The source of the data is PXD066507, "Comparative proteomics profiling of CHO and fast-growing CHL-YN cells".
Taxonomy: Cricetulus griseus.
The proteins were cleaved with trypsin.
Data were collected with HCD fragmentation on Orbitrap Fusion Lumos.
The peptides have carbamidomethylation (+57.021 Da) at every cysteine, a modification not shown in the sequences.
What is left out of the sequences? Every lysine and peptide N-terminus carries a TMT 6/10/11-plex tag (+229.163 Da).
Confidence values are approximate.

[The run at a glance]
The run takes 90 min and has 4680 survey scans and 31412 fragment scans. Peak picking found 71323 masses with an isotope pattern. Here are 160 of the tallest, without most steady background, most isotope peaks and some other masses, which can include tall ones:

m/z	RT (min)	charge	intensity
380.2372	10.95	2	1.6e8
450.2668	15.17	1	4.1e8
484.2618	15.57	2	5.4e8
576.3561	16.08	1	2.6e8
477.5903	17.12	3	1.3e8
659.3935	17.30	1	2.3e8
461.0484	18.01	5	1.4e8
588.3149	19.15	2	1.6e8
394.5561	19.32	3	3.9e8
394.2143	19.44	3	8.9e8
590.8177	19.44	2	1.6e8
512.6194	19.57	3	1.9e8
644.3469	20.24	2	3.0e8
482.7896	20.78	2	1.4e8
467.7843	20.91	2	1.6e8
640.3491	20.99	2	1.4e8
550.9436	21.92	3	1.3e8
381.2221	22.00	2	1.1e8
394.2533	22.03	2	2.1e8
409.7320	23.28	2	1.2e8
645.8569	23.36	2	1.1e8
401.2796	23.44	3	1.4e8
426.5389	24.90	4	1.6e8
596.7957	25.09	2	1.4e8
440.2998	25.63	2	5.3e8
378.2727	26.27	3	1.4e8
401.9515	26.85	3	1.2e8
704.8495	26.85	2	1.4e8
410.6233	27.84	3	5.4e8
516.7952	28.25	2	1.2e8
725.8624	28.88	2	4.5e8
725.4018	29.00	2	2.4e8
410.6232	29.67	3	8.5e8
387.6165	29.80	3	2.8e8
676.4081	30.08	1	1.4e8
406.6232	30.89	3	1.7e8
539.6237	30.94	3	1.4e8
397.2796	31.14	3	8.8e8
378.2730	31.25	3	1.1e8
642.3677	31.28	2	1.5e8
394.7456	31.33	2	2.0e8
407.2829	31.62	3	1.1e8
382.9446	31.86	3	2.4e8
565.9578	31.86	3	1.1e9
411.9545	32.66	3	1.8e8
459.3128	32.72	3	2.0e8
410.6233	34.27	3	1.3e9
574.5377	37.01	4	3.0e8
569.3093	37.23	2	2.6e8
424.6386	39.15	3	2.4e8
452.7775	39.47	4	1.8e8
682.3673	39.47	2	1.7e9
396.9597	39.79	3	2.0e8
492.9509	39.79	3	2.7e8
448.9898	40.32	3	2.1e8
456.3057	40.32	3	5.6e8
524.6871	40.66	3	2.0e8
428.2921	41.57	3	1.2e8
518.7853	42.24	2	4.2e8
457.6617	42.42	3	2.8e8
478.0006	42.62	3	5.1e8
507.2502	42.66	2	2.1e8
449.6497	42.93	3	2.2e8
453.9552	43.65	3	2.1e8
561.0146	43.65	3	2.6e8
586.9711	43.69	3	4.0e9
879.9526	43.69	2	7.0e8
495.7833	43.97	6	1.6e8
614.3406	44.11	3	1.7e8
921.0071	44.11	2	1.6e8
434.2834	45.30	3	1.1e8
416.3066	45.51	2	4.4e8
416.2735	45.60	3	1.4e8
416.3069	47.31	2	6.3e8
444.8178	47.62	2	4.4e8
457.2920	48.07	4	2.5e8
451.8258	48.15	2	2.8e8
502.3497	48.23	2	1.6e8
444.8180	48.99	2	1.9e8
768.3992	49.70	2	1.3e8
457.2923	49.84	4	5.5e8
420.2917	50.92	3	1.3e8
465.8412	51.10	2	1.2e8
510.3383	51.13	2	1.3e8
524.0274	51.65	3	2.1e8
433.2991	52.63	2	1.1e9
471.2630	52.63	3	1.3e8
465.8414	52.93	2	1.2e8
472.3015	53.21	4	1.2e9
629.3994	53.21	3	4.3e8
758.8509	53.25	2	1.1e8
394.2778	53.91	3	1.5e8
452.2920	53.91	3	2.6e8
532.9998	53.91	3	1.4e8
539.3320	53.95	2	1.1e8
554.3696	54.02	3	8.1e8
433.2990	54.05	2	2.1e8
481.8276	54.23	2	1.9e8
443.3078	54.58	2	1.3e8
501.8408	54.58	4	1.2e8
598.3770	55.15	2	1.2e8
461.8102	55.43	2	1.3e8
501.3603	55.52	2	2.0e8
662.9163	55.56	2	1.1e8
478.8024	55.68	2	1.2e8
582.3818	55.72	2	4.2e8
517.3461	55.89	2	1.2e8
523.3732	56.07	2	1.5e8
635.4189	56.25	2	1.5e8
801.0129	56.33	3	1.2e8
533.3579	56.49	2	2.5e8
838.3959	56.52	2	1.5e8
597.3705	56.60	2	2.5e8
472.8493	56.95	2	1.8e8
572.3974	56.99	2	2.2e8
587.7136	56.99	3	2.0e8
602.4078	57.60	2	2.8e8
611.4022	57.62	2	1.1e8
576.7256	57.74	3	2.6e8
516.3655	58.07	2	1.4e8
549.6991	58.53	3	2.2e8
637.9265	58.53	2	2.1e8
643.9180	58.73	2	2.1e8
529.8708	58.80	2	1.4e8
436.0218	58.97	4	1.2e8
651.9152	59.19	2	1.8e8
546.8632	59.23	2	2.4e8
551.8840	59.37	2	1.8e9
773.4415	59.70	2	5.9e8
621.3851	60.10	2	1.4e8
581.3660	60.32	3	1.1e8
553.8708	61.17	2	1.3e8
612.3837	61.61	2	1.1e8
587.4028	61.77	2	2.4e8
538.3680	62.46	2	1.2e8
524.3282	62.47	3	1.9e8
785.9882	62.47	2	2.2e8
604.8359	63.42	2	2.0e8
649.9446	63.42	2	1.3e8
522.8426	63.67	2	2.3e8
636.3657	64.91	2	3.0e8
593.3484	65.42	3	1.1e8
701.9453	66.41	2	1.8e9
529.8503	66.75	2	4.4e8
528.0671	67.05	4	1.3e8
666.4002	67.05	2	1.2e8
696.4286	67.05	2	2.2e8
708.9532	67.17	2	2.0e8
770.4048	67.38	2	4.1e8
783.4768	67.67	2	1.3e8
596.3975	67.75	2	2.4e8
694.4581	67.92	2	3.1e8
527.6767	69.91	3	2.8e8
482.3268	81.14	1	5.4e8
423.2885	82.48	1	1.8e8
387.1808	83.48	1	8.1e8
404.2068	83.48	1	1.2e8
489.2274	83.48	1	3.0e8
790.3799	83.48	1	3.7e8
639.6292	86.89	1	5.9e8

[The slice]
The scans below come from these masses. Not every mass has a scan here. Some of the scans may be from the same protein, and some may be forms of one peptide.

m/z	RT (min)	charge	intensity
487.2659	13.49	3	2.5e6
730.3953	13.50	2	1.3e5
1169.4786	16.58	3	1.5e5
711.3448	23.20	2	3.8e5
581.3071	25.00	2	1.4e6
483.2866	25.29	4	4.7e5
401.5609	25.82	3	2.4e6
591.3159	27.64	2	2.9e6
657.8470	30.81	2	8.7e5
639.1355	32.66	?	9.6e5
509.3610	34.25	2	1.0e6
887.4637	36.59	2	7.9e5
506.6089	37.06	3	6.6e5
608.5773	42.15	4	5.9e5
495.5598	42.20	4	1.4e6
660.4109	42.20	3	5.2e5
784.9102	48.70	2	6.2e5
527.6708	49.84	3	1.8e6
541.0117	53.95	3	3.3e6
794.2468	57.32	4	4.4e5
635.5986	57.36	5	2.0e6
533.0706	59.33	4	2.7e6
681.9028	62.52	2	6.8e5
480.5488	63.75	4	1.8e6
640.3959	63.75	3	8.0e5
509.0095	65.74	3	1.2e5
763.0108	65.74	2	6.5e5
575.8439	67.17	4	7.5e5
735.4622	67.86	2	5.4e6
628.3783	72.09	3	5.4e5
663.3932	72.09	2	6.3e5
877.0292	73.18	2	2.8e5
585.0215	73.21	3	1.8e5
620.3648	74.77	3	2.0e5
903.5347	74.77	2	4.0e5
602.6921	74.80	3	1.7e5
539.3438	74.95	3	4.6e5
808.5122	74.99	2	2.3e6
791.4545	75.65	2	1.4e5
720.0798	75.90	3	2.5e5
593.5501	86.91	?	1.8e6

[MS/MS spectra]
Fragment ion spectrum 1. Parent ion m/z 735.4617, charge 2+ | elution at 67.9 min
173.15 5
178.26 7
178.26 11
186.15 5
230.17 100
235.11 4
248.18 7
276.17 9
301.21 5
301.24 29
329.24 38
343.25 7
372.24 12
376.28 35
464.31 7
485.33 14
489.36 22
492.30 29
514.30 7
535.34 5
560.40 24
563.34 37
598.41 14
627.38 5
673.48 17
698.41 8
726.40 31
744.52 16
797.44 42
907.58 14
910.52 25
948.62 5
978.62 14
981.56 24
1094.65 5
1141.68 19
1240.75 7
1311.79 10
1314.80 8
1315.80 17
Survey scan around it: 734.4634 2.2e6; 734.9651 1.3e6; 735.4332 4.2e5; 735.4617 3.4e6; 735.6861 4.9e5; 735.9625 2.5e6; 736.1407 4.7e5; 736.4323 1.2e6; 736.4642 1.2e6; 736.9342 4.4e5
Matched peaks: {"y1": 376.28, "y2": 489.36, "y3": 560.40, "y4": 673.48, "y5": 744.52, "y6": 907.58, "y7": 978.62, "y8": 1141.68, "b1": 329.24, "b2": 492.30, "b3": 563.34, "b4": 726.40, "b5": 797.44, "b6": 910.52, "b7": 981.56, "b8": 1094.65, "a1": 301.24, "a2": 464.31, "a3": 535.34, "a4": 698.41, "YA internal": 235.11, "intact tag": 230.17}
Assignment: VYAYALALK, secure

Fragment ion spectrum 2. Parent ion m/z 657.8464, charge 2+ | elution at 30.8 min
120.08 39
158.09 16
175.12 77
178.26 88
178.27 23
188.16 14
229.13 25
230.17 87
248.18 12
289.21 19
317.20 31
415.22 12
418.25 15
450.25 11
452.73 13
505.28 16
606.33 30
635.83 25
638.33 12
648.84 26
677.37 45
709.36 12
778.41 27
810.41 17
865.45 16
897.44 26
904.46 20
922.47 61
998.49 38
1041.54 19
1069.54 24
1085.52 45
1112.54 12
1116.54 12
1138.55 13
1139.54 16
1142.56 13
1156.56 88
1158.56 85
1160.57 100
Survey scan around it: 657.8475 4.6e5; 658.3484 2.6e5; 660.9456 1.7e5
Matched peaks: {"y1": 175.12, "y4": 450.25, "y6": 638.33, "y7": 709.36, "y8": 810.41, "y9": 897.44, "y10": 998.49, "b1": 317.20, "b2": 418.25, "b3": 505.28, "b4": 606.33, "b5": 677.37, "b6": 778.41, "b7": 865.45, "b8": 922.47, "b9": 1069.54, "y1-NH3": 158.09, "y2-NH3": 229.13, "b8-H2O": 904.46, "a1": 289.21, "a9": 1041.54, "prec-H2O++": 648.84, "imm. F": 120.08, "intact tag": 230.17}
Assignment: STSTATSGFAR, secure

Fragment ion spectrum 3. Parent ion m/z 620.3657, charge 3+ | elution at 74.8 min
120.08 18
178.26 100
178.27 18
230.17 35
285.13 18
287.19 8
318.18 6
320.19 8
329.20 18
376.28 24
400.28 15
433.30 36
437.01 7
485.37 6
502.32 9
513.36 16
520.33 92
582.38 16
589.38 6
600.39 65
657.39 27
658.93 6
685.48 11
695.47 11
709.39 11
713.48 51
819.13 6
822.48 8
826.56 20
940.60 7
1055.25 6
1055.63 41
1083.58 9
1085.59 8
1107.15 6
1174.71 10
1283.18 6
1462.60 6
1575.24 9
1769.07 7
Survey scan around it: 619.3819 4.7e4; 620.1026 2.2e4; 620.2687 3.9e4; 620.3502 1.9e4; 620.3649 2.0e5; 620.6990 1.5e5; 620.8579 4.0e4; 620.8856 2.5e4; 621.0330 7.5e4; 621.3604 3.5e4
Matched peaks: {"y1": 376.28, "y2": 433.30, "y3": 520.33, "y4": 657.39, "y4++": 329.20, "b1": 287.19, "b2": 400.28, "b3": 513.36, "b4": 600.39, "b5": 713.48, "b6": 826.56, "b7": 940.60, "b8": 1055.63, "y3-H2O": 502.32, "y4-H2O++": 320.19, "b4-H2O": 582.38, "b5-H2O": 695.47, "a3": 485.37, "a5": 685.48, "FH internal": 285.13, "imm. F": 120.08, "intact tag": 230.17}
Assignment: GLLSLLNDFHSGK, secure

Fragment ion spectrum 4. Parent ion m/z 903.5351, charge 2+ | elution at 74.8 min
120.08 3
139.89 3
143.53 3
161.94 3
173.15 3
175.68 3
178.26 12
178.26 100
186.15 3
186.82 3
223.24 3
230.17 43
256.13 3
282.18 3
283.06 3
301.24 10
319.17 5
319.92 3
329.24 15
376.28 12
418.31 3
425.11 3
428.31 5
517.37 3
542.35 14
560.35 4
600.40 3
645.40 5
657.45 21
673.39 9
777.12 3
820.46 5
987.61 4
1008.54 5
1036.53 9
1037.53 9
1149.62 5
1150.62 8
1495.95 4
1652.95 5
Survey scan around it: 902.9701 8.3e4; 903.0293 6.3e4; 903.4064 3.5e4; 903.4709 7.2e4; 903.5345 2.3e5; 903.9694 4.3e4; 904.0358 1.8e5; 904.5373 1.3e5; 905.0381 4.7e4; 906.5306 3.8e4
Matched peaks: {"y1": 376.28, "y4": 657.45, "b1": 329.24, "b2": 428.31, "b3": 542.35, "b4": 673.39, "b5": 820.46, "b7": 1036.53, "b8": 1149.62, "a1": 301.24, "a4": 645.40, "a7": 1008.54, "PLA internal": 282.18, "imm. F": 120.08, "intact tag": 230.17, "b7 isotope": 1037.53}
Assignment: VVNMFSELPLAK, secure

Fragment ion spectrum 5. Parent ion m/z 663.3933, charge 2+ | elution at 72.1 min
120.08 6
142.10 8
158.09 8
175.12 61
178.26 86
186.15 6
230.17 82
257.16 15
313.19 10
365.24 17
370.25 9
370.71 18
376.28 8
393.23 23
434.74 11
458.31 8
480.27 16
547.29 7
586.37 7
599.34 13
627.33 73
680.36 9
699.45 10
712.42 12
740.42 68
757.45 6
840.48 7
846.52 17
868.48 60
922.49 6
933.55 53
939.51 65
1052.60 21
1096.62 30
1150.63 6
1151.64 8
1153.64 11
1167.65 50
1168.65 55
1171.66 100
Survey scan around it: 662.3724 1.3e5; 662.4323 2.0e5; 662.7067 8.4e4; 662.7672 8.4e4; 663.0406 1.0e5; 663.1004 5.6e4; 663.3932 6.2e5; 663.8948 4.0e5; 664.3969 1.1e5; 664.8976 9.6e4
Matched peaks: {"y1": 175.12, "y4": 458.31, "y5": 586.37, "y6": 699.45, "y7": 846.52, "y8": 933.55, "b1": 393.23, "b2": 480.27, "b3": 627.33, "b4": 740.42, "b5": 868.48, "b6": 939.51, "b7": 1052.60, "y1-NH3": 158.09, "y2-NH3": 257.16, "y3-NH3": 370.25, "b6-NH3": 922.49, "a1": 365.24, "a3": 599.34, "a4": 712.42, "a5": 840.48, "IQA internal": 313.19, "imm. F": 120.08, "intact tag": 230.17}
Assignment: YSFIQALVR, secure

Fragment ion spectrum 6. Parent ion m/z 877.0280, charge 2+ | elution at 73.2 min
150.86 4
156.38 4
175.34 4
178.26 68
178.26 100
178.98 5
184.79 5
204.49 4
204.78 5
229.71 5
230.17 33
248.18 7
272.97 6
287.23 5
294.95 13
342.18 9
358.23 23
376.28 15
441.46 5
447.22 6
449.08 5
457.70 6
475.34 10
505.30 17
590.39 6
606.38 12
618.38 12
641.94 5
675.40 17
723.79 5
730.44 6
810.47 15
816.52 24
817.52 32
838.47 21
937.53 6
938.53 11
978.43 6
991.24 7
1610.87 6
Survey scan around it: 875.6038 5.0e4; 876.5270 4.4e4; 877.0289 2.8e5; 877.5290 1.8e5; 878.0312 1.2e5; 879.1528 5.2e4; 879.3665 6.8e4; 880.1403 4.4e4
Matched peaks: {"y1": 376.28, "y2": 475.34, "y3": 606.38, "y5": 816.52, "b1": 358.23, "b2": 505.30, "b3": 618.38, "b4": 675.40, "b5": 838.47, "b6": 937.53, "a3": 590.39, "a5": 810.47, "PIM internal": 342.18, "intact tag": 230.17}
Assignment: QFLGYVPIMVK, secure

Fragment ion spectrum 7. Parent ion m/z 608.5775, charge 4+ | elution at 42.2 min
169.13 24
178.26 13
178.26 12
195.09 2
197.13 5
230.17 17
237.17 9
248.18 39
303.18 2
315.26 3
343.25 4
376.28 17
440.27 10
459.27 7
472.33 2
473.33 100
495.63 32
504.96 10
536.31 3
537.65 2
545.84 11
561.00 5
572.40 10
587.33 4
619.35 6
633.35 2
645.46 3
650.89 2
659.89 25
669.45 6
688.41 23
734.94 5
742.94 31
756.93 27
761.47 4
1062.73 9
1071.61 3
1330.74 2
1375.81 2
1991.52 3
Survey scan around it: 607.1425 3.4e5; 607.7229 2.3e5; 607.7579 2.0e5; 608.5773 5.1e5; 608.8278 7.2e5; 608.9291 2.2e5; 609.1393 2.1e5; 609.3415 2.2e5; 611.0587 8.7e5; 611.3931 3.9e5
Matched peaks: -
Assignment: no reliable match

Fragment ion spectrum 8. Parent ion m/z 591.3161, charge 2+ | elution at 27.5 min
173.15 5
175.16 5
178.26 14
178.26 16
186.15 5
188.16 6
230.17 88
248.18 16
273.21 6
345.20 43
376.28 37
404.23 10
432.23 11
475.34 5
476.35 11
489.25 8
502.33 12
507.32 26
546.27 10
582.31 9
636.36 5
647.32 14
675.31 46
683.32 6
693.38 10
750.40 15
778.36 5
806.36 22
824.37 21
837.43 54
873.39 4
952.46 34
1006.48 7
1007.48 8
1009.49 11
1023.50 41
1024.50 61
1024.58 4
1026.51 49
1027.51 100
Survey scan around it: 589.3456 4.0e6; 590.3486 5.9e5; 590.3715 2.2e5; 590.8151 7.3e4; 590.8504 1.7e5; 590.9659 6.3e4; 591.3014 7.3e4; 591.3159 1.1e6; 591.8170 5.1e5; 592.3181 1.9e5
Matched peaks: {"y1": 376.28, "y2": 507.32, "y3": 636.36, "y4": 693.38, "y5": 750.40, "y6": 837.43, "b1": 345.20, "b2": 432.23, "b3": 489.25, "b4": 546.27, "b5": 675.31, "b6": 806.36, "a2": 404.23, "a5": 647.32, "a6": 778.36, "prec-H2O++": 582.31, "intact tag": 230.17}
Assignment: DSGGEMK, secure

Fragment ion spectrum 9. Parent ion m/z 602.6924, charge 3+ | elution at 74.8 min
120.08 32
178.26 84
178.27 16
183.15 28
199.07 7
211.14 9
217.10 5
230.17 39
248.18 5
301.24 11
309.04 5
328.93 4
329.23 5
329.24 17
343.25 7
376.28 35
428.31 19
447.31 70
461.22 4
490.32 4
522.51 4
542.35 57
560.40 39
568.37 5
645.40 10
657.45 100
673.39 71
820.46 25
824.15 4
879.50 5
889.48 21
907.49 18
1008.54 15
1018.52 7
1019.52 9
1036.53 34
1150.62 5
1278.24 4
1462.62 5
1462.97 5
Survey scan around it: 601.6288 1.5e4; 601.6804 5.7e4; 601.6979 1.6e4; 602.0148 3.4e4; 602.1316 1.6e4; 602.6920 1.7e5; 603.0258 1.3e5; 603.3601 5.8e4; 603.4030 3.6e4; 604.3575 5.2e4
Same neutral mass as scan 4, at another charge and at about the same time. Recurring here: scan 4's b1, b2, b3, b4, b5, b7, y1 and y4.
Matched peaks: {"y1": 376.28, "y2": 447.31, "y3": 560.40, "y4": 657.45, "y4++": 329.23, "b1": 329.24, "b2": 428.31, "b3": 542.35, "b4": 673.39, "b5": 820.46, "b6": 907.49, "b7": 1036.53, "b6-H2O": 889.48, "b7-H2O": 1018.52, "a1": 301.24, "a4": 645.40, "a6": 879.50, "a7": 1008.54, "LP-CO internal": 183.15, "LP internal": 211.14, "imm. F": 120.08, "intact tag": 230.17}
Assignment: VVNMFSELPLAK, secure

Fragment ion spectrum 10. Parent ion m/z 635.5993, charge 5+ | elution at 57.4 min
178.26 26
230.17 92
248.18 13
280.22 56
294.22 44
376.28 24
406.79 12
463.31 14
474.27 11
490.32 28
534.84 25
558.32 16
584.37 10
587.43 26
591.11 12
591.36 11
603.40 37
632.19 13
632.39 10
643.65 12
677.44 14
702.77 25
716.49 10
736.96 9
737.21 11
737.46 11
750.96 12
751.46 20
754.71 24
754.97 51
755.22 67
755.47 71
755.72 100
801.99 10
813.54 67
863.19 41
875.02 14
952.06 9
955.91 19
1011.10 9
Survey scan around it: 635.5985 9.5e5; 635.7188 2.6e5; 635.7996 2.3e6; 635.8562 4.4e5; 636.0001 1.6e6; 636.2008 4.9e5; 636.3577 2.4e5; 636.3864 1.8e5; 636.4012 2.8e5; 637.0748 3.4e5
Matched peaks: {"y1": 376.28, "y2": 490.32, "y3": 603.40, "y4": 716.49, "y5": 813.54, "y9++": 750.96, "y11++": 875.02, "y12+++": 702.77, "y17+++": 863.19, "b1": 587.43, "b1++": 294.22, "b6++": 534.84, "b11++": 952.06, "prec-NH3^5": 632.19, "intact tag": 230.17, "prec-NH3^5 isotope": 632.39, "y9++ isotope": 751.46}
Assignment: KPGVIDKFTNDTKPIINK, secure

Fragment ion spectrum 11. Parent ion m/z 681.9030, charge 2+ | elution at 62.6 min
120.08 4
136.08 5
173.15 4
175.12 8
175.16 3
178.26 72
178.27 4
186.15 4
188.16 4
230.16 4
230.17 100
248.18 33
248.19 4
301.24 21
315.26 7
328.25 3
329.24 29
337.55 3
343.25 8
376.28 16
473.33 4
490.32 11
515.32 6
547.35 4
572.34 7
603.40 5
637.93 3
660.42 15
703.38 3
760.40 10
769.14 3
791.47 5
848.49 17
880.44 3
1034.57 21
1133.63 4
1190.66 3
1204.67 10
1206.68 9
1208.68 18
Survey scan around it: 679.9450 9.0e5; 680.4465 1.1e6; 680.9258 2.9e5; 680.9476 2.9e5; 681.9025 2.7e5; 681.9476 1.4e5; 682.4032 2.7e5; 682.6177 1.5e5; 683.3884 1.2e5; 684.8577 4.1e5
Matched peaks: {"y1": 376.28, "y2": 490.32, "y3": 603.40, "y4": 660.42, "y5": 791.47, "y6": 848.49, "y7": 1034.57, "b1": 329.24, "b2": 515.32, "b3": 572.34, "b4": 703.38, "b5": 760.40, "a1": 301.24, "intact tag": 230.17}
Assignment: VWGMGLNK, secure

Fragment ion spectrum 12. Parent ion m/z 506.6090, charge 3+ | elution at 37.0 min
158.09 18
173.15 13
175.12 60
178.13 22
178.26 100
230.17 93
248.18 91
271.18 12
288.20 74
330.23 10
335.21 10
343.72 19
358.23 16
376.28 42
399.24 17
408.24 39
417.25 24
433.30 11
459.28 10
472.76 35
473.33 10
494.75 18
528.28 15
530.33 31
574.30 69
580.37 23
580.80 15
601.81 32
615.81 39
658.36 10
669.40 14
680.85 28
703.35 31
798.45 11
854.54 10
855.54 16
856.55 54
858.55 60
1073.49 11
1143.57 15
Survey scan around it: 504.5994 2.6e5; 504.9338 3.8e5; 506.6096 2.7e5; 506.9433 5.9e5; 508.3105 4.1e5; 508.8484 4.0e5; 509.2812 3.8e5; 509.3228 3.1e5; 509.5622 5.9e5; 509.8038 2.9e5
Matched peaks: {"y1": 175.12, "y2": 288.20, "y3": 417.25, "y4": 530.33, "y5++": 343.72, "y6++": 408.24, "y7++": 472.76, "y9++": 580.80, "b1": 358.23, "b2": 459.28, "b3": 574.30, "b4": 703.35, "b6++": 494.75, "b8++": 615.81, "y1-NH3": 158.09, "y2-NH3": 271.18, "y3-H2O": 399.24, "y5-NH3": 669.40, "y5-NH3++": 335.21, "y6-NH3": 798.45, "y9-NH3": 1143.57, "a1": 330.23, "EERL internal": 528.28, "intact tag": 230.17}
Assignment: QTDEERLELR, secure

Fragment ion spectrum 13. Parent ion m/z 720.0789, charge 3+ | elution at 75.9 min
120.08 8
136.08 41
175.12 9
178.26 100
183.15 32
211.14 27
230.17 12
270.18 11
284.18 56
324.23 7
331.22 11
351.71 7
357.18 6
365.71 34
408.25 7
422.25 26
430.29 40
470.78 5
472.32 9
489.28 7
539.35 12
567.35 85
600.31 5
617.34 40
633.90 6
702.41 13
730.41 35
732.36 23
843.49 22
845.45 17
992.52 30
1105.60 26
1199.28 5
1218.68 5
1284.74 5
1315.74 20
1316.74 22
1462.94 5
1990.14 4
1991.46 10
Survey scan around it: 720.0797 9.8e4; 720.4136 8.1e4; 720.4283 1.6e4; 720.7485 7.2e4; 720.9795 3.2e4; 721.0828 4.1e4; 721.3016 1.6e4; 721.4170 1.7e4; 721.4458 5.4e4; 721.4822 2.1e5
Matched peaks: {"y1": 175.12, "y4": 489.28, "y5": 617.34, "y6": 732.36, "y7": 845.45, "y8": 992.52, "y9": 1105.60, "y10": 1218.68, "y11": 1315.74, "b1": 331.22, "b2": 430.29, "b3": 567.35, "b3++": 284.18, "b4": 730.41, "b4++": 365.71, "b5": 843.49, "b5++": 422.25, "b6++": 470.78, "y5-NH3": 600.31, "a3": 539.35, "a4": 702.41, "LP-CO internal": 183.15, "LP internal": 211.14, "LPI internal": 324.23, "IDQ internal": 357.18, "imm. F": 120.08, "imm. Y": 136.08, "intact tag": 230.17, "y11 isotope": 1316.74}
Assignment: TVHYLPILFIDQLSNR, secure

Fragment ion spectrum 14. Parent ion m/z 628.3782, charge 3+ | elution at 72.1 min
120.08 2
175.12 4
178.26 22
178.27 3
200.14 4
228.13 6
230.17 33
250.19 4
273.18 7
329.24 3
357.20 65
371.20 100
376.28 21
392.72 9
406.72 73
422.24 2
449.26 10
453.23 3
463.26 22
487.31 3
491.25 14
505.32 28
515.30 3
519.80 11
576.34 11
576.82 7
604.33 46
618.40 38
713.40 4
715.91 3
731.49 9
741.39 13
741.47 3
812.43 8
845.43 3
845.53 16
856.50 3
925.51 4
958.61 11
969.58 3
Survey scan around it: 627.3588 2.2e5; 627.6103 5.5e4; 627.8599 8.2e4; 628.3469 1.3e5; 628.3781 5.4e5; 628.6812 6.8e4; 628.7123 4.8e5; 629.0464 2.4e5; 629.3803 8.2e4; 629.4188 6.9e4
Matched peaks: {"y1": 376.28, "y2": 505.32, "y3": 618.40, "y4": 731.49, "y5": 845.53, "y6": 958.61, "b2": 491.25, "b3": 604.33, "b4": 741.39, "b4++": 371.20, "b5": 812.43, "b5++": 406.72, "b6": 925.51, "b6++": 463.26, "b7++": 519.80, "b8++": 576.82, "y2-H2O": 487.31, "a3": 576.34, "a4": 713.40, "LN-CO internal": 200.14, "LN internal": 228.13, "intact tag": 230.17}
Assignment: TCLHAILNILEK, secure

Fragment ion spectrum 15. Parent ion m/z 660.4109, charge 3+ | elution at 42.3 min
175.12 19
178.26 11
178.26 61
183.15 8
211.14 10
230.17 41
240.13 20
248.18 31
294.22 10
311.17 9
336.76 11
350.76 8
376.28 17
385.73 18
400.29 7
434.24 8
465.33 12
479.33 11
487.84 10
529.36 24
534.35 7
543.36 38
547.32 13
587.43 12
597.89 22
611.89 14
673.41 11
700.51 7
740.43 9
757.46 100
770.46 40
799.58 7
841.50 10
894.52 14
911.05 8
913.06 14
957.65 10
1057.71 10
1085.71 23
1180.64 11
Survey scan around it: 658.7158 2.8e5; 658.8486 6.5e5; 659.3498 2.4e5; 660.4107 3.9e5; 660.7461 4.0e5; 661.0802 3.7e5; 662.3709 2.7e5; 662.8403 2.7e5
Matched peaks: {"y1": 175.12, "y4": 434.24, "y5": 547.32, "y7": 757.46, "y8": 894.52, "y11": 1180.64, "b1": 587.43, "b1++": 294.22, "b2": 700.51, "b2++": 350.76, "b3": 799.58, "b3++": 400.29, "b5": 957.65, "b5++": 479.33, "b6": 1085.71, "b6++": 543.36, "b7++": 611.89, "y7-NH3": 740.43, "b6-H2O++": 534.35, "a6": 1057.71, "PL-CO internal": 183.15, "PL internal": 211.14, "intact tag": 230.17}
Assignment: KLVGTQHPLLSTAR, secure

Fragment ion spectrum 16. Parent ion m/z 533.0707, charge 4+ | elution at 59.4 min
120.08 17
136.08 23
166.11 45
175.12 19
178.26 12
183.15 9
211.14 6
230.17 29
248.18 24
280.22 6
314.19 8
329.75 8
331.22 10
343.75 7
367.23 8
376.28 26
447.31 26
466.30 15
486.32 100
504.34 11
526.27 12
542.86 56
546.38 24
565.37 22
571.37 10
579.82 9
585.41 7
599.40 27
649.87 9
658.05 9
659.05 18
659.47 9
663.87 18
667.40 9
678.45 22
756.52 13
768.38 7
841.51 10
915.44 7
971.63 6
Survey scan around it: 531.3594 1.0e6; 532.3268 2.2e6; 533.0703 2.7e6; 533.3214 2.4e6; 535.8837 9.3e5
Matched peaks: {"y1": 175.12, "y2": 331.22, "y2++": 166.11, "y9++": 579.82, "b2++": 343.75, "b5": 971.63, "b5++": 486.32, "b6++": 542.86, "b7++": 599.40, "y2-NH3": 314.19, "y4-NH3": 526.27, "y6-NH3": 768.38, "y7-NH3": 915.44, "imm. F": 120.08, "intact tag": 230.17}
Assignment: KVLGDLIFNQPDRR, probable

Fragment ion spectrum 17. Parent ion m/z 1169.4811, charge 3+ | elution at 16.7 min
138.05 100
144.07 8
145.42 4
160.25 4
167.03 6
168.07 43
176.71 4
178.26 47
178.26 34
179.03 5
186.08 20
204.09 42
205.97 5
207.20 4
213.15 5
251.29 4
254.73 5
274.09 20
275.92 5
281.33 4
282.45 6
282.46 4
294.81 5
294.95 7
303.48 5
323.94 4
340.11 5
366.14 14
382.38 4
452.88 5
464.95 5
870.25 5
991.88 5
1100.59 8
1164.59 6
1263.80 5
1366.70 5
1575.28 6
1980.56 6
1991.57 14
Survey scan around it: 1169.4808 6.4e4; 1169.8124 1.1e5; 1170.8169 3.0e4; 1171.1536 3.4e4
Matched peaks: -
Assignment: no confident match

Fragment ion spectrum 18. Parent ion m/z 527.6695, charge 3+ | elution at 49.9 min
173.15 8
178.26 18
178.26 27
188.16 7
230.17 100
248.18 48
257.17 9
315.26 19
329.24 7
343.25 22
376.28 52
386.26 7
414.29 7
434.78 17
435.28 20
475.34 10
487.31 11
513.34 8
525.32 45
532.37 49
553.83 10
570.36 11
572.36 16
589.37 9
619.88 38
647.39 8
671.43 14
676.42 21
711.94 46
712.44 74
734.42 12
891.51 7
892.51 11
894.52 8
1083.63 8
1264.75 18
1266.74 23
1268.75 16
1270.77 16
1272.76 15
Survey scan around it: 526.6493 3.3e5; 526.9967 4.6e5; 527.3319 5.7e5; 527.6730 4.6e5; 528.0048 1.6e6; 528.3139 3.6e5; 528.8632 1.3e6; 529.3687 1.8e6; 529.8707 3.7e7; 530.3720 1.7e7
Matched peaks: {"y1": 376.28, "y2": 475.34, "y3": 532.37, "y4": 647.39, "y5": 734.42, "y7++": 619.88, "b1": 343.25, "b5++": 525.32, "b6++": 553.83, "a1": 315.26, "intact tag": 230.17}
Assignment: IFKSDGVK, probable

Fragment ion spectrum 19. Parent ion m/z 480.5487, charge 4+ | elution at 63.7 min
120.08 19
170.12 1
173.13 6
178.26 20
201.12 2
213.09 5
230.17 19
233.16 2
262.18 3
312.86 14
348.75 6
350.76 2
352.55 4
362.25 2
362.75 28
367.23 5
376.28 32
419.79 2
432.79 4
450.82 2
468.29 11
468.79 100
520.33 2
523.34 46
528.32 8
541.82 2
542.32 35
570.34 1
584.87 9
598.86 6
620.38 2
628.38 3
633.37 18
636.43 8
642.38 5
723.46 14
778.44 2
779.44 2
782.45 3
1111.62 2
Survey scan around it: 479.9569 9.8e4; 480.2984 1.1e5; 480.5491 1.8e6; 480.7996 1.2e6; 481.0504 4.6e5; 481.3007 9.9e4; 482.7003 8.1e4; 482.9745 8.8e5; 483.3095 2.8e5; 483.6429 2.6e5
Matched peaks: {"y1": 376.28, "y2": 523.34, "y2++": 262.18, "y3": 636.43, "y4": 723.46, "b1": 367.23, "b2++": 362.75, "b4++": 468.79, "b4+++": 312.86, "b5++": 542.32, "b6++": 598.86, "b7++": 642.38, "b7-H2O++": 633.37, "IS-CO internal": 173.13, "IS internal": 201.12, "PD internal": 213.09, "KPD internal": 570.34, "imm. F": 120.08, "intact tag": 230.17}
Assignment: HKPDFISLFK, secure

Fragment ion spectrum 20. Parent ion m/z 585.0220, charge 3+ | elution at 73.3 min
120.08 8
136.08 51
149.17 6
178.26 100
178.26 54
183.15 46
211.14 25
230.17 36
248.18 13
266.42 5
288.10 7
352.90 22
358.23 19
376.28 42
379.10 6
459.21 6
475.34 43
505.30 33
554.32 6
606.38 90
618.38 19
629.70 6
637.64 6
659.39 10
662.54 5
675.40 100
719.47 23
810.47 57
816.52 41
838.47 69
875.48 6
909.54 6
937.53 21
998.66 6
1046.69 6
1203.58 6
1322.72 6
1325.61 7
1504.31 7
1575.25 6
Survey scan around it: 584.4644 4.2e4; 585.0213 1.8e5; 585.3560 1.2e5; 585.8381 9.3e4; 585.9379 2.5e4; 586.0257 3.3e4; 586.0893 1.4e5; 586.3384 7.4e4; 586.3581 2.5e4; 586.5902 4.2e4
The same neutral mass as scan 6, in a different charge state and at about the same time. The peaks in common include scan 6's b3, b4, b5, b6, y1, y2, y3 and y5.
Matched peaks: {"y1": 376.28, "y2": 475.34, "y3": 606.38, "y4": 719.47, "y5": 816.52, "b1": 358.23, "b2": 505.30, "b3": 618.38, "b4": 675.40, "b5": 838.47, "b6": 937.53, "a5": 810.47, "a6": 909.54, "PI-CO internal": 183.15, "PI internal": 211.14, "imm. F": 120.08, "imm. Y": 136.08, "intact tag": 230.17}
Assignment: QFLGYVPIMVK, secure

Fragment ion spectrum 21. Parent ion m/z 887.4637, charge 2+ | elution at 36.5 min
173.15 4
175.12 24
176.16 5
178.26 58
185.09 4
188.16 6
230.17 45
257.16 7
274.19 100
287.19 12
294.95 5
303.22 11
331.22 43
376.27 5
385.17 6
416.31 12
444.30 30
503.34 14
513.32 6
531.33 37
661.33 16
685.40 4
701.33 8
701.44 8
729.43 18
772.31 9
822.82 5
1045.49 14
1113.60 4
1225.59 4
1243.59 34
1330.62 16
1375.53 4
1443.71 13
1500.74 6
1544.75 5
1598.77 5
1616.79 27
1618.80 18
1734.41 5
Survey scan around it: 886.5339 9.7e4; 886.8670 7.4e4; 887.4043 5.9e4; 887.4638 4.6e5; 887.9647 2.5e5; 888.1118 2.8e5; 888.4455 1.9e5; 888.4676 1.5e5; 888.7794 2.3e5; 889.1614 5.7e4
Matched peaks: {"y1": 175.12, "y2": 274.19, "y6": 661.33, "y10": 1045.49, "y12": 1243.59, "y13": 1330.62, "y14": 1443.71, "b1": 331.22, "b2": 444.30, "b3": 531.33, "b5": 729.43, "b9": 1113.60, "b13": 1500.74, "y2-NH3": 257.16, "y12-H2O": 1225.59, "b3-H2O": 513.32, "a1": 303.22, "a2": 416.31, "a3": 503.34, "a5": 701.44, "SP internal": 185.09, "PSAE internal": 385.17, "intact tag": 230.17}
Assignment: TLSPTPSAEGSQDVR, secure

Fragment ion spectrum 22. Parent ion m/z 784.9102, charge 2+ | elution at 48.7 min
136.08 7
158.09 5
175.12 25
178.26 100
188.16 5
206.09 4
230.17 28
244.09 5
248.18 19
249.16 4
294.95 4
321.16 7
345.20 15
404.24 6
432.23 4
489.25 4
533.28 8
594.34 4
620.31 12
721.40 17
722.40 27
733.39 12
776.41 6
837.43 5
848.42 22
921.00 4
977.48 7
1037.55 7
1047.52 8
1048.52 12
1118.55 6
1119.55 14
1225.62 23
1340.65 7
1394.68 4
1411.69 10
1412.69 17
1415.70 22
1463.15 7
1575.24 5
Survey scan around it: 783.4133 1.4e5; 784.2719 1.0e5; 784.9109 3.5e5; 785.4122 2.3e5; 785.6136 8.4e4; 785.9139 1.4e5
Matched peaks: {"y1": 175.12, "y6": 721.40, "b1": 345.20, "b2": 432.23, "b3": 533.28, "b4": 620.31, "b5": 733.39, "b6": 848.42, "b8": 1047.52, "b9": 1118.55, "y1-NH3": 158.09, "y2-NH3": 321.16, "a2": 404.24, "imm. Y": 136.08, "intact tag": 230.17}
Assignment: DSTSLN(deam)QAALYR, secure

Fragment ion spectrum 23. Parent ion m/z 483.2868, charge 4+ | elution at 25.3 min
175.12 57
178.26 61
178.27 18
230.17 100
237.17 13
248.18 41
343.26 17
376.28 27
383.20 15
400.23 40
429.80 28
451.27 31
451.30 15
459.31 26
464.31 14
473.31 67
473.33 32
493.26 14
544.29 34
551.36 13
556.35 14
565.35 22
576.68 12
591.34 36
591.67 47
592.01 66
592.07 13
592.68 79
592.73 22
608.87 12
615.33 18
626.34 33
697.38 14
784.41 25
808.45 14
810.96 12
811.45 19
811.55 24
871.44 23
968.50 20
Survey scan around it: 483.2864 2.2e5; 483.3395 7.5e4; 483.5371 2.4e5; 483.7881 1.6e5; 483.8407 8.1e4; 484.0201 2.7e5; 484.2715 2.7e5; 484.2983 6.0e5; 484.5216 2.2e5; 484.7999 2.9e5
Matched peaks: {"y1": 175.12, "y3": 400.23, "y9++": 493.26, "b1": 343.26, "b4++": 429.80, "b5++": 473.31, "b7++": 565.35, "b8++": 608.87, "y3-NH3": 383.20, "y5-NH3": 626.34, "y6-NH3": 697.38, "y7-NH3": 784.41, "y8-NH3": 871.44, "y9-NH3": 968.50, "b5-H2O++": 464.31, "b7-H2O++": 556.35, "intact tag": 230.17}
Assignment: LKGTSPSSASRPQR, secure

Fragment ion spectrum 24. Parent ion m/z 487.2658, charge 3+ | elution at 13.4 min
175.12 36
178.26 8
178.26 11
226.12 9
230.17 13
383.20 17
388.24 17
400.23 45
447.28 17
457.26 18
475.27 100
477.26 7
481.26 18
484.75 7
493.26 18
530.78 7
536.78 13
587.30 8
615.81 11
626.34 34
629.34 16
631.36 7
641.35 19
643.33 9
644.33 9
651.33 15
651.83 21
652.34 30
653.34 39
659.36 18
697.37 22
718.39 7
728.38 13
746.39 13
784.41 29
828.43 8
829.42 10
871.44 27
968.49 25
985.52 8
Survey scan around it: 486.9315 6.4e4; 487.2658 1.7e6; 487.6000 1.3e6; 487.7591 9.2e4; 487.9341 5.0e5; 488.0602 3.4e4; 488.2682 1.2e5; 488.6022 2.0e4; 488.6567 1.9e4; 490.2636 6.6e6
Relative to scan 23, this peptide measures about 470.34 Da lighter. Shared peaks include scan 23's y1, y3 and y9++.
Matched peaks: {"y1": 175.12, "y3": 400.23, "y9": 985.52, "y9++": 493.26, "y10++": 536.78, "y11++": 587.30, "b2": 388.24, "b3": 475.27, "b5": 659.36, "b6": 746.39, "b9++": 530.78, "b11++": 643.33, "y3-NH3": 383.20, "y5-NH3": 626.34, "y6-NH3": 697.37, "y7-NH3": 784.41, "y8-NH3": 871.44, "y9-NH3": 968.49, "y9-NH3++": 484.75, "b3-H2O": 457.26, "b5-H2O": 641.35, "b6-H2O": 728.38, "a3": 447.28, "a5": 631.36, "a6": 718.39, "prec-H2O+++": 481.26, "PQ internal": 226.12, "intact tag": 230.17}
Assignment: GTSPSSASRPQR, secure

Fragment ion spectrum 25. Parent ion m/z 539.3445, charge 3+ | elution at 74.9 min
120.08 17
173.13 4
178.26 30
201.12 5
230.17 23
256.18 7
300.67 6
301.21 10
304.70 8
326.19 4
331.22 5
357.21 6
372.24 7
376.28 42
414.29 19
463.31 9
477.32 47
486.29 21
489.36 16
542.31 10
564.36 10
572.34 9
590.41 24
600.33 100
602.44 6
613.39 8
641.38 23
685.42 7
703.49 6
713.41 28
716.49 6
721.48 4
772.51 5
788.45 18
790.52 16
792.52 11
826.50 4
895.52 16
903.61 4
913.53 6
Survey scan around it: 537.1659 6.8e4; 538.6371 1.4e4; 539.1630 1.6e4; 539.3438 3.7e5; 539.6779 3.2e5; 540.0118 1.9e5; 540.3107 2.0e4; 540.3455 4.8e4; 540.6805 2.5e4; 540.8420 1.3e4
Matched peaks: {"y1": 376.28, "y2": 477.32, "y3": 590.41, "y4": 703.49, "y5": 790.52, "y6": 903.61, "b1": 301.21, "b2": 372.24, "b3": 486.29, "b4": 600.33, "b5": 713.41, "b6": 826.50, "b7": 913.53, "y5-H2O": 772.51, "b7-H2O": 895.52, "a4": 572.34, "a5": 685.42, "LS-CO internal": 173.13, "LS internal": 201.12, "intact tag": 230.17}
Assignment: AANNILSLLTK, secure

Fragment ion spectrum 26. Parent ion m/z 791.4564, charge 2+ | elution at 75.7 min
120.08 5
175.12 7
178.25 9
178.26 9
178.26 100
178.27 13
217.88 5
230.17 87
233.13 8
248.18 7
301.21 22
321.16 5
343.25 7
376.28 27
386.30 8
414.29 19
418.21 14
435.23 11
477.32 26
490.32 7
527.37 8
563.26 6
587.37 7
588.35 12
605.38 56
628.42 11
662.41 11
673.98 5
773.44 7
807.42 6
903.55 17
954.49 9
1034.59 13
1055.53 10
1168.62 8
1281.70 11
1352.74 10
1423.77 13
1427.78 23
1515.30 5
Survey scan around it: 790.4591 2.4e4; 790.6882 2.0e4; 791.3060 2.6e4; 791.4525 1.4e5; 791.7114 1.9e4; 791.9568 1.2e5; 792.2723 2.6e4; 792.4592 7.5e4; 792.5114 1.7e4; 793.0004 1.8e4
Matched peaks: {"y1": 175.12, "y3": 435.23, "y7": 807.42, "y8": 954.49, "y9": 1055.53, "y10": 1168.62, "y11": 1281.70, "b1": 301.21, "b2": 414.29, "b3": 527.37, "b4": 628.42, "b7": 903.55, "b8": 1034.59, "y2-NH3": 321.16, "y3-NH3": 418.21, "a2": 386.30, "imm. F": 120.08, "intact tag": 230.17}
Assignment: ALITFAGMIPYR, secure

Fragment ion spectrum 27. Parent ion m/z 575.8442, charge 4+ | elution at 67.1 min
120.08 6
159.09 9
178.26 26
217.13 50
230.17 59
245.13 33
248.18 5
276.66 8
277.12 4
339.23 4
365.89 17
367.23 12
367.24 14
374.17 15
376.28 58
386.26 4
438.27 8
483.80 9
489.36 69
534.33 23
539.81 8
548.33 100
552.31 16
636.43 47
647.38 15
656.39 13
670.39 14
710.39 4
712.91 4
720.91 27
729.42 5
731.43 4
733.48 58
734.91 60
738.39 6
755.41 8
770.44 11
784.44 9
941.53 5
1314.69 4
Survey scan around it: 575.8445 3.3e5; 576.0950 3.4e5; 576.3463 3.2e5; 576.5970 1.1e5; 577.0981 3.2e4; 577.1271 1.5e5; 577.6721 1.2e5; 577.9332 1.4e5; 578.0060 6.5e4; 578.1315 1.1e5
Matched peaks: {"y1": 376.28, "y2": 489.36, "y3": 636.43, "y4": 733.48, "y4++": 367.24, "b1": 367.23, "b2": 438.27, "b3": 552.31, "b3++": 276.66, "b4": 738.39, "b5++": 548.33, "b5+++": 365.89, "b7++": 670.39, "b8++": 734.91, "b9++": 784.44, "b5-NH3++": 539.81, "a1": 339.23, "a4": 710.39, "PF-CO internal": 217.13, "PF internal": 245.13, "FE internal": 277.12, "PFE internal": 374.17, "ANWK internal": 729.42, "KPFE internal": 731.43, "imm. F": 120.08, "imm. W": 159.09, "intact tag": 230.17}
Assignment: HANWKPFEVPFLK, secure

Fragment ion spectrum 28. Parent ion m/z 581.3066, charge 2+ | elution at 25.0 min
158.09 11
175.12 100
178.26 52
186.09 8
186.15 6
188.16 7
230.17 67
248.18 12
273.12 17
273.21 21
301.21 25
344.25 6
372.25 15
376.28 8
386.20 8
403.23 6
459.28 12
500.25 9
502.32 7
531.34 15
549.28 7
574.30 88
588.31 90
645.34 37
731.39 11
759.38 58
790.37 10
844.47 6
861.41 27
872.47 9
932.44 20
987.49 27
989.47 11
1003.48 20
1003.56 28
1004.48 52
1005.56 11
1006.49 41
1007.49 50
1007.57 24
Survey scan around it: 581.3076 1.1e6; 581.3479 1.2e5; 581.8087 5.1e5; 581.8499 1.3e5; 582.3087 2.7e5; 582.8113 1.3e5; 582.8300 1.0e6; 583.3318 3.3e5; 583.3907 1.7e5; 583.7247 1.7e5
Matched peaks: {"y1": 175.12, "y3": 403.23, "y5": 588.31, "y7": 790.37, "y8": 861.41, "b1": 301.21, "b2": 372.25, "b3": 459.28, "b4": 574.30, "b5": 645.34, "b6": 759.38, "b7": 872.47, "b8": 987.49, "y1-NH3": 158.09, "y2-NH3": 273.12, "y3-NH3": 386.20, "y4-NH3": 500.25, "a1": 273.21, "a2": 344.25, "a6": 731.39, "a7": 844.47, "AN internal": 186.09, "intact tag": 230.17}
Assignment: AASDANLDR, secure

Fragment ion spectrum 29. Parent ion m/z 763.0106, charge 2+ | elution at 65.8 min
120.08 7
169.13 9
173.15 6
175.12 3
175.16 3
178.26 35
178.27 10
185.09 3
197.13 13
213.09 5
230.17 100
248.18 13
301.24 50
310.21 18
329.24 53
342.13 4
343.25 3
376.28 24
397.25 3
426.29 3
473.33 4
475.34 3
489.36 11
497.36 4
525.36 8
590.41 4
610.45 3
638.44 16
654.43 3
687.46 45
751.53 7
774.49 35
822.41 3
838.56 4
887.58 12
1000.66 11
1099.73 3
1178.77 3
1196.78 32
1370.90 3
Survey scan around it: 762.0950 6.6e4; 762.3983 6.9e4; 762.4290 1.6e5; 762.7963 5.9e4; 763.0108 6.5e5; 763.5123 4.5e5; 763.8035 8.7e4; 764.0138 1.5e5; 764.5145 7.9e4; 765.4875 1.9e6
Matched peaks: {"y1": 376.28, "y2": 489.36, "y3": 590.41, "y4": 687.46, "y5": 774.49, "y6": 887.58, "y7": 1000.66, "y8": 1099.73, "y9": 1196.78, "b1": 329.24, "b2": 426.29, "b3": 525.36, "b4": 638.44, "b5": 751.53, "b6": 838.56, "y9-H2O": 1178.77, "a1": 301.24, "a3": 497.36, "a4": 610.45, "PV-CO internal": 169.13, "SP internal": 185.09, "PV internal": 197.13, "PVL internal": 310.21, "intact tag": 230.17}
Assignment: VPVLISPTLK, secure

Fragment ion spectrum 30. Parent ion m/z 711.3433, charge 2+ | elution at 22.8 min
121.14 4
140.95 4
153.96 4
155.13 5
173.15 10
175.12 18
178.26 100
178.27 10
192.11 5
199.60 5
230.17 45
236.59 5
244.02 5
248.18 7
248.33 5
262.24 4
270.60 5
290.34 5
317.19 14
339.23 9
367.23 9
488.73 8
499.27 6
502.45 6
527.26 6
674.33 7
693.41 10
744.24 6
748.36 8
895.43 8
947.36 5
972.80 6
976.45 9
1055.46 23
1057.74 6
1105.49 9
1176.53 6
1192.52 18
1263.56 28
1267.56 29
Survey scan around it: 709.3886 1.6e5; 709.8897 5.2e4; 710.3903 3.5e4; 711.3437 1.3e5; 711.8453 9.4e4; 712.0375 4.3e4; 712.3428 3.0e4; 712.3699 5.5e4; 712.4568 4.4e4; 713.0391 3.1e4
Matched peaks: {"y1": 175.12, "y3": 317.19, "y7": 748.36, "y8": 895.43, "y9": 1055.46, "b1": 367.23, "b2": 527.26, "b3": 674.33, "b6": 976.45, "b6++": 488.73, "b7": 1105.49, "b8": 1176.53, "a1": 339.23, "a2": 499.27, "intact tag": 230.17}
Assignment: HCFTSNEAAR, secure

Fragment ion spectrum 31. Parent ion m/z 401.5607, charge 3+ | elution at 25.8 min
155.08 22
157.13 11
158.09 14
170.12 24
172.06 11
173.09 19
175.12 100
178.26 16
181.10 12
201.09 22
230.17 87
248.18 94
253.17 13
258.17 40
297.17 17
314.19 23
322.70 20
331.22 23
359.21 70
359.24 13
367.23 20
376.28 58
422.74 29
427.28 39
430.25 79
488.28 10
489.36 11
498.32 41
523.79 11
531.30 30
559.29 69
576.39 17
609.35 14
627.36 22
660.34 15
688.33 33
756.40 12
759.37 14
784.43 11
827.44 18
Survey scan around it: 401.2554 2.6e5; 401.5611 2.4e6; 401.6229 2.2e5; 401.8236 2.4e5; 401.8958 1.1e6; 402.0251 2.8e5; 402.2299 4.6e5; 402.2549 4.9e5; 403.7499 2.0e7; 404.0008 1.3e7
Matched peaks: {"y1": 175.12, "y2": 331.22, "y4++": 258.17, "y5++": 322.70, "y7++": 422.74, "b1": 359.21, "b2": 430.25, "b3": 559.29, "b4": 688.33, "b5": 759.37, "y1-NH3": 158.09, "y2-NH3": 314.19, "y3-NH3": 427.28, "y4-NH3": 498.32, "y5-NH3": 627.36, "y6-NH3": 756.40, "y7-NH3": 827.44, "a3": 531.30, "a4": 660.34, "AE-CO internal": 173.09, "AE internal": 201.09, "intact tag": 230.17}
Assignment: EAEEALRR, secure

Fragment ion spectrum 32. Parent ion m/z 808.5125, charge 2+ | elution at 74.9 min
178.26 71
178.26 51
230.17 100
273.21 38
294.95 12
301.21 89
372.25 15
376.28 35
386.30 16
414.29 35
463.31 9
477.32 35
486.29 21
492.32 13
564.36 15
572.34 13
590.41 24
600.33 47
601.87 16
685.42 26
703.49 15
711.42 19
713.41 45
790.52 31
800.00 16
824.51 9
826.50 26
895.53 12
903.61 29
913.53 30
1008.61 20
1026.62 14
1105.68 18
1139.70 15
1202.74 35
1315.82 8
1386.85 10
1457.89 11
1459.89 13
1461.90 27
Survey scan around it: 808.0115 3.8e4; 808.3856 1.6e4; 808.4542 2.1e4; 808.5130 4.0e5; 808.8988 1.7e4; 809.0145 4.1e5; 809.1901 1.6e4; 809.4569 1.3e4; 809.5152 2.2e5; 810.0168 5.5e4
The same neutral mass as scan 25, in a different charge state and at about the same time. Shared peaks include that scan's b6, b7, y1, y2, y3, y4, y5 and y6.
Matched peaks: {"y1": 376.28, "y2": 477.32, "y3": 590.41, "y4": 703.49, "y5": 790.52, "y6": 903.61, "y10": 1315.82, "b1": 301.21, "b2": 372.25, "b3": 486.29, "b4": 600.33, "b5": 713.41, "b6": 826.50, "b7": 913.53, "b8": 1026.62, "b9": 1139.70, "b7-H2O": 895.53, "b8-H2O": 1008.61, "a1": 273.21, "a4": 572.34, "a5": 685.42, "prec-NH3++": 800.00, "intact tag": 230.17}
Assignment: AANNILSLLTK, secure

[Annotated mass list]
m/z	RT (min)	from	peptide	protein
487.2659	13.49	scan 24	GTSPSSASRPQR	Nup93
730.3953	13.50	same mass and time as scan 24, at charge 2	GTSPSSASRPQR	Nup93
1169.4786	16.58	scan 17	no label	-
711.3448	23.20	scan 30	HCFTSNEAAR	Thumpd3
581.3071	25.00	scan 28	AASDANLDR	Epithelial cell-transforming sequence 2 oncogene-like protein (A0A061IIM5)
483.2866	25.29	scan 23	LKGTSPSSASRPQR	Nup93
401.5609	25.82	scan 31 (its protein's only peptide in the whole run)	EAEEALRR	Transcription initiation factor TFIID subunit 5 (A0A8C2QEM4) (rests on one peptide)
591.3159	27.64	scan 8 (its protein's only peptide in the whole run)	DSGGEMK	Gopc (rests on one peptide)
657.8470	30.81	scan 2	STSTATSGFAR	Peroxisomal multifunctional enzyme type 2 (A0A061IM51)
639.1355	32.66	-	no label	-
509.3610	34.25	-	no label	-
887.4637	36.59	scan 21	TLSPTPSAEGSQDVR	Ablim1
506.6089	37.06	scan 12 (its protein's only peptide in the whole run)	QTDEERLELR	Phactr1 (rests on one peptide)
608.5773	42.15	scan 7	no label	-
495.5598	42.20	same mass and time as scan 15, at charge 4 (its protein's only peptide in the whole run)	KLVGTQHPLLSTAR	Pdss2 (rests on one peptide)
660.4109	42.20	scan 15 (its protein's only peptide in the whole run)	KLVGTQHPLLSTAR	Pdss2 (rests on one peptide)
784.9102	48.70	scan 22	DSTSLN(deam)QAALYR	Peroxisomal multifunctional enzyme type 2 (A0A061IM51)
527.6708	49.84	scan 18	IFKSDGVK	a variant or close relative of Slc25a5
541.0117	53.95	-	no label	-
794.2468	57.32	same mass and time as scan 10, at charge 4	KPGVIDKFTNDTKPIINK	Nup93
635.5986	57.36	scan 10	KPGVIDKFTNDTKPIINK	Nup93
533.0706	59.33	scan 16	KVLGDLIFNQPDRR	Dcakd
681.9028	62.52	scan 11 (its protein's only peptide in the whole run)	VWGMGLNK	Rcc1l (rests on one peptide)
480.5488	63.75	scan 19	HKPDFISLFK	Nup205
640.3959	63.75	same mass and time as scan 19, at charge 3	HKPDFISLFK	Nup205
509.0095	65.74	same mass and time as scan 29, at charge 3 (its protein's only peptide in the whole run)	VPVLISPTLK	Abl2 (rests on one peptide)
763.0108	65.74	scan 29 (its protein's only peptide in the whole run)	VPVLISPTLK	Abl2 (rests on one peptide)
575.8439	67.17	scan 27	HANWKPFEVPFLK	Nudt5
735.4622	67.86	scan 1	VYAYALALK	Nudt5
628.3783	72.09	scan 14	TCLHAILNILEK	Nup205
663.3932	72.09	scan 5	YSFIQALVR	Nup205
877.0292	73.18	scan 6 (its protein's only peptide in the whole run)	QFLGYVPIMVK	Polr1b (rests on one peptide)
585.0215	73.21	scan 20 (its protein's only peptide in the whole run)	QFLGYVPIMVK	Polr1b (rests on one peptide)
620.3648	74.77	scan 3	GLLSLLNDFHSGK	Epithelial cell-transforming sequence 2 oncogene-like protein (A0A061IIM5)
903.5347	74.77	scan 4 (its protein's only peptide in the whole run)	VVNMFSELPLAK	Mrps33 (rests on one peptide)
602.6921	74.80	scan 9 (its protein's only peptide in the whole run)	VVNMFSELPLAK	Mrps33 (rests on one peptide)
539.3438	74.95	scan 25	AANNILSLLTK	Thumpd3
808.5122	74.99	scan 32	AANNILSLLTK	Thumpd3
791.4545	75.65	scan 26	ALITFAGMIPYR	Nup93
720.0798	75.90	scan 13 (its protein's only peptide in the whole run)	TVHYLPILFIDQLSNR	Clptm1l (rests on one peptide)
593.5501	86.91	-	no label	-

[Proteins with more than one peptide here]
- Scans 1 and 27: 2 peptides of ADP-sugar pyrophosphatase (Nudt5, A0A8C2LLD2). These scans cover residues 197-218 of its 219 residues.
- Scans 2 and 22: 2 peptides of Peroxisomal multifunctional enzyme type 2 (H671_2g5588, A0A061IM51). These scans cover residues 315-325 and 494-505 of its 775 residues.
- Scans 3 and 28: 2 peptides of Epithelial cell-transforming sequence 2 oncogene-like protein (H671_2g6146, A0A061IIM5). These scans cover residues 91-103 and 147-155 of its 1116 residues.
- Scans 5, 14 and 19: 3 peptides of Nucleoporin 205 (Nup205, A0A8C2QIQ7). These scans cover residues 93-102, 1078-1089 and 2035-2043 of its 2054 residues.
- Scans 10, 23, 24 and 26: 4 peptides of Nuclear pore complex protein Nup93 (Nup93, A0A8C2MRW7). These scans cover residues 594-611, 763-776 and 791-802 of its 819 residues.
- Scans 25, 30 and 32: 2 peptides of tRNA (guanine(6)-N(2))-methyltransferase THUMP3 (Thumpd3, A0A8C2QP91). These scans cover residues 238-247 and 359-369 of its 503 residues.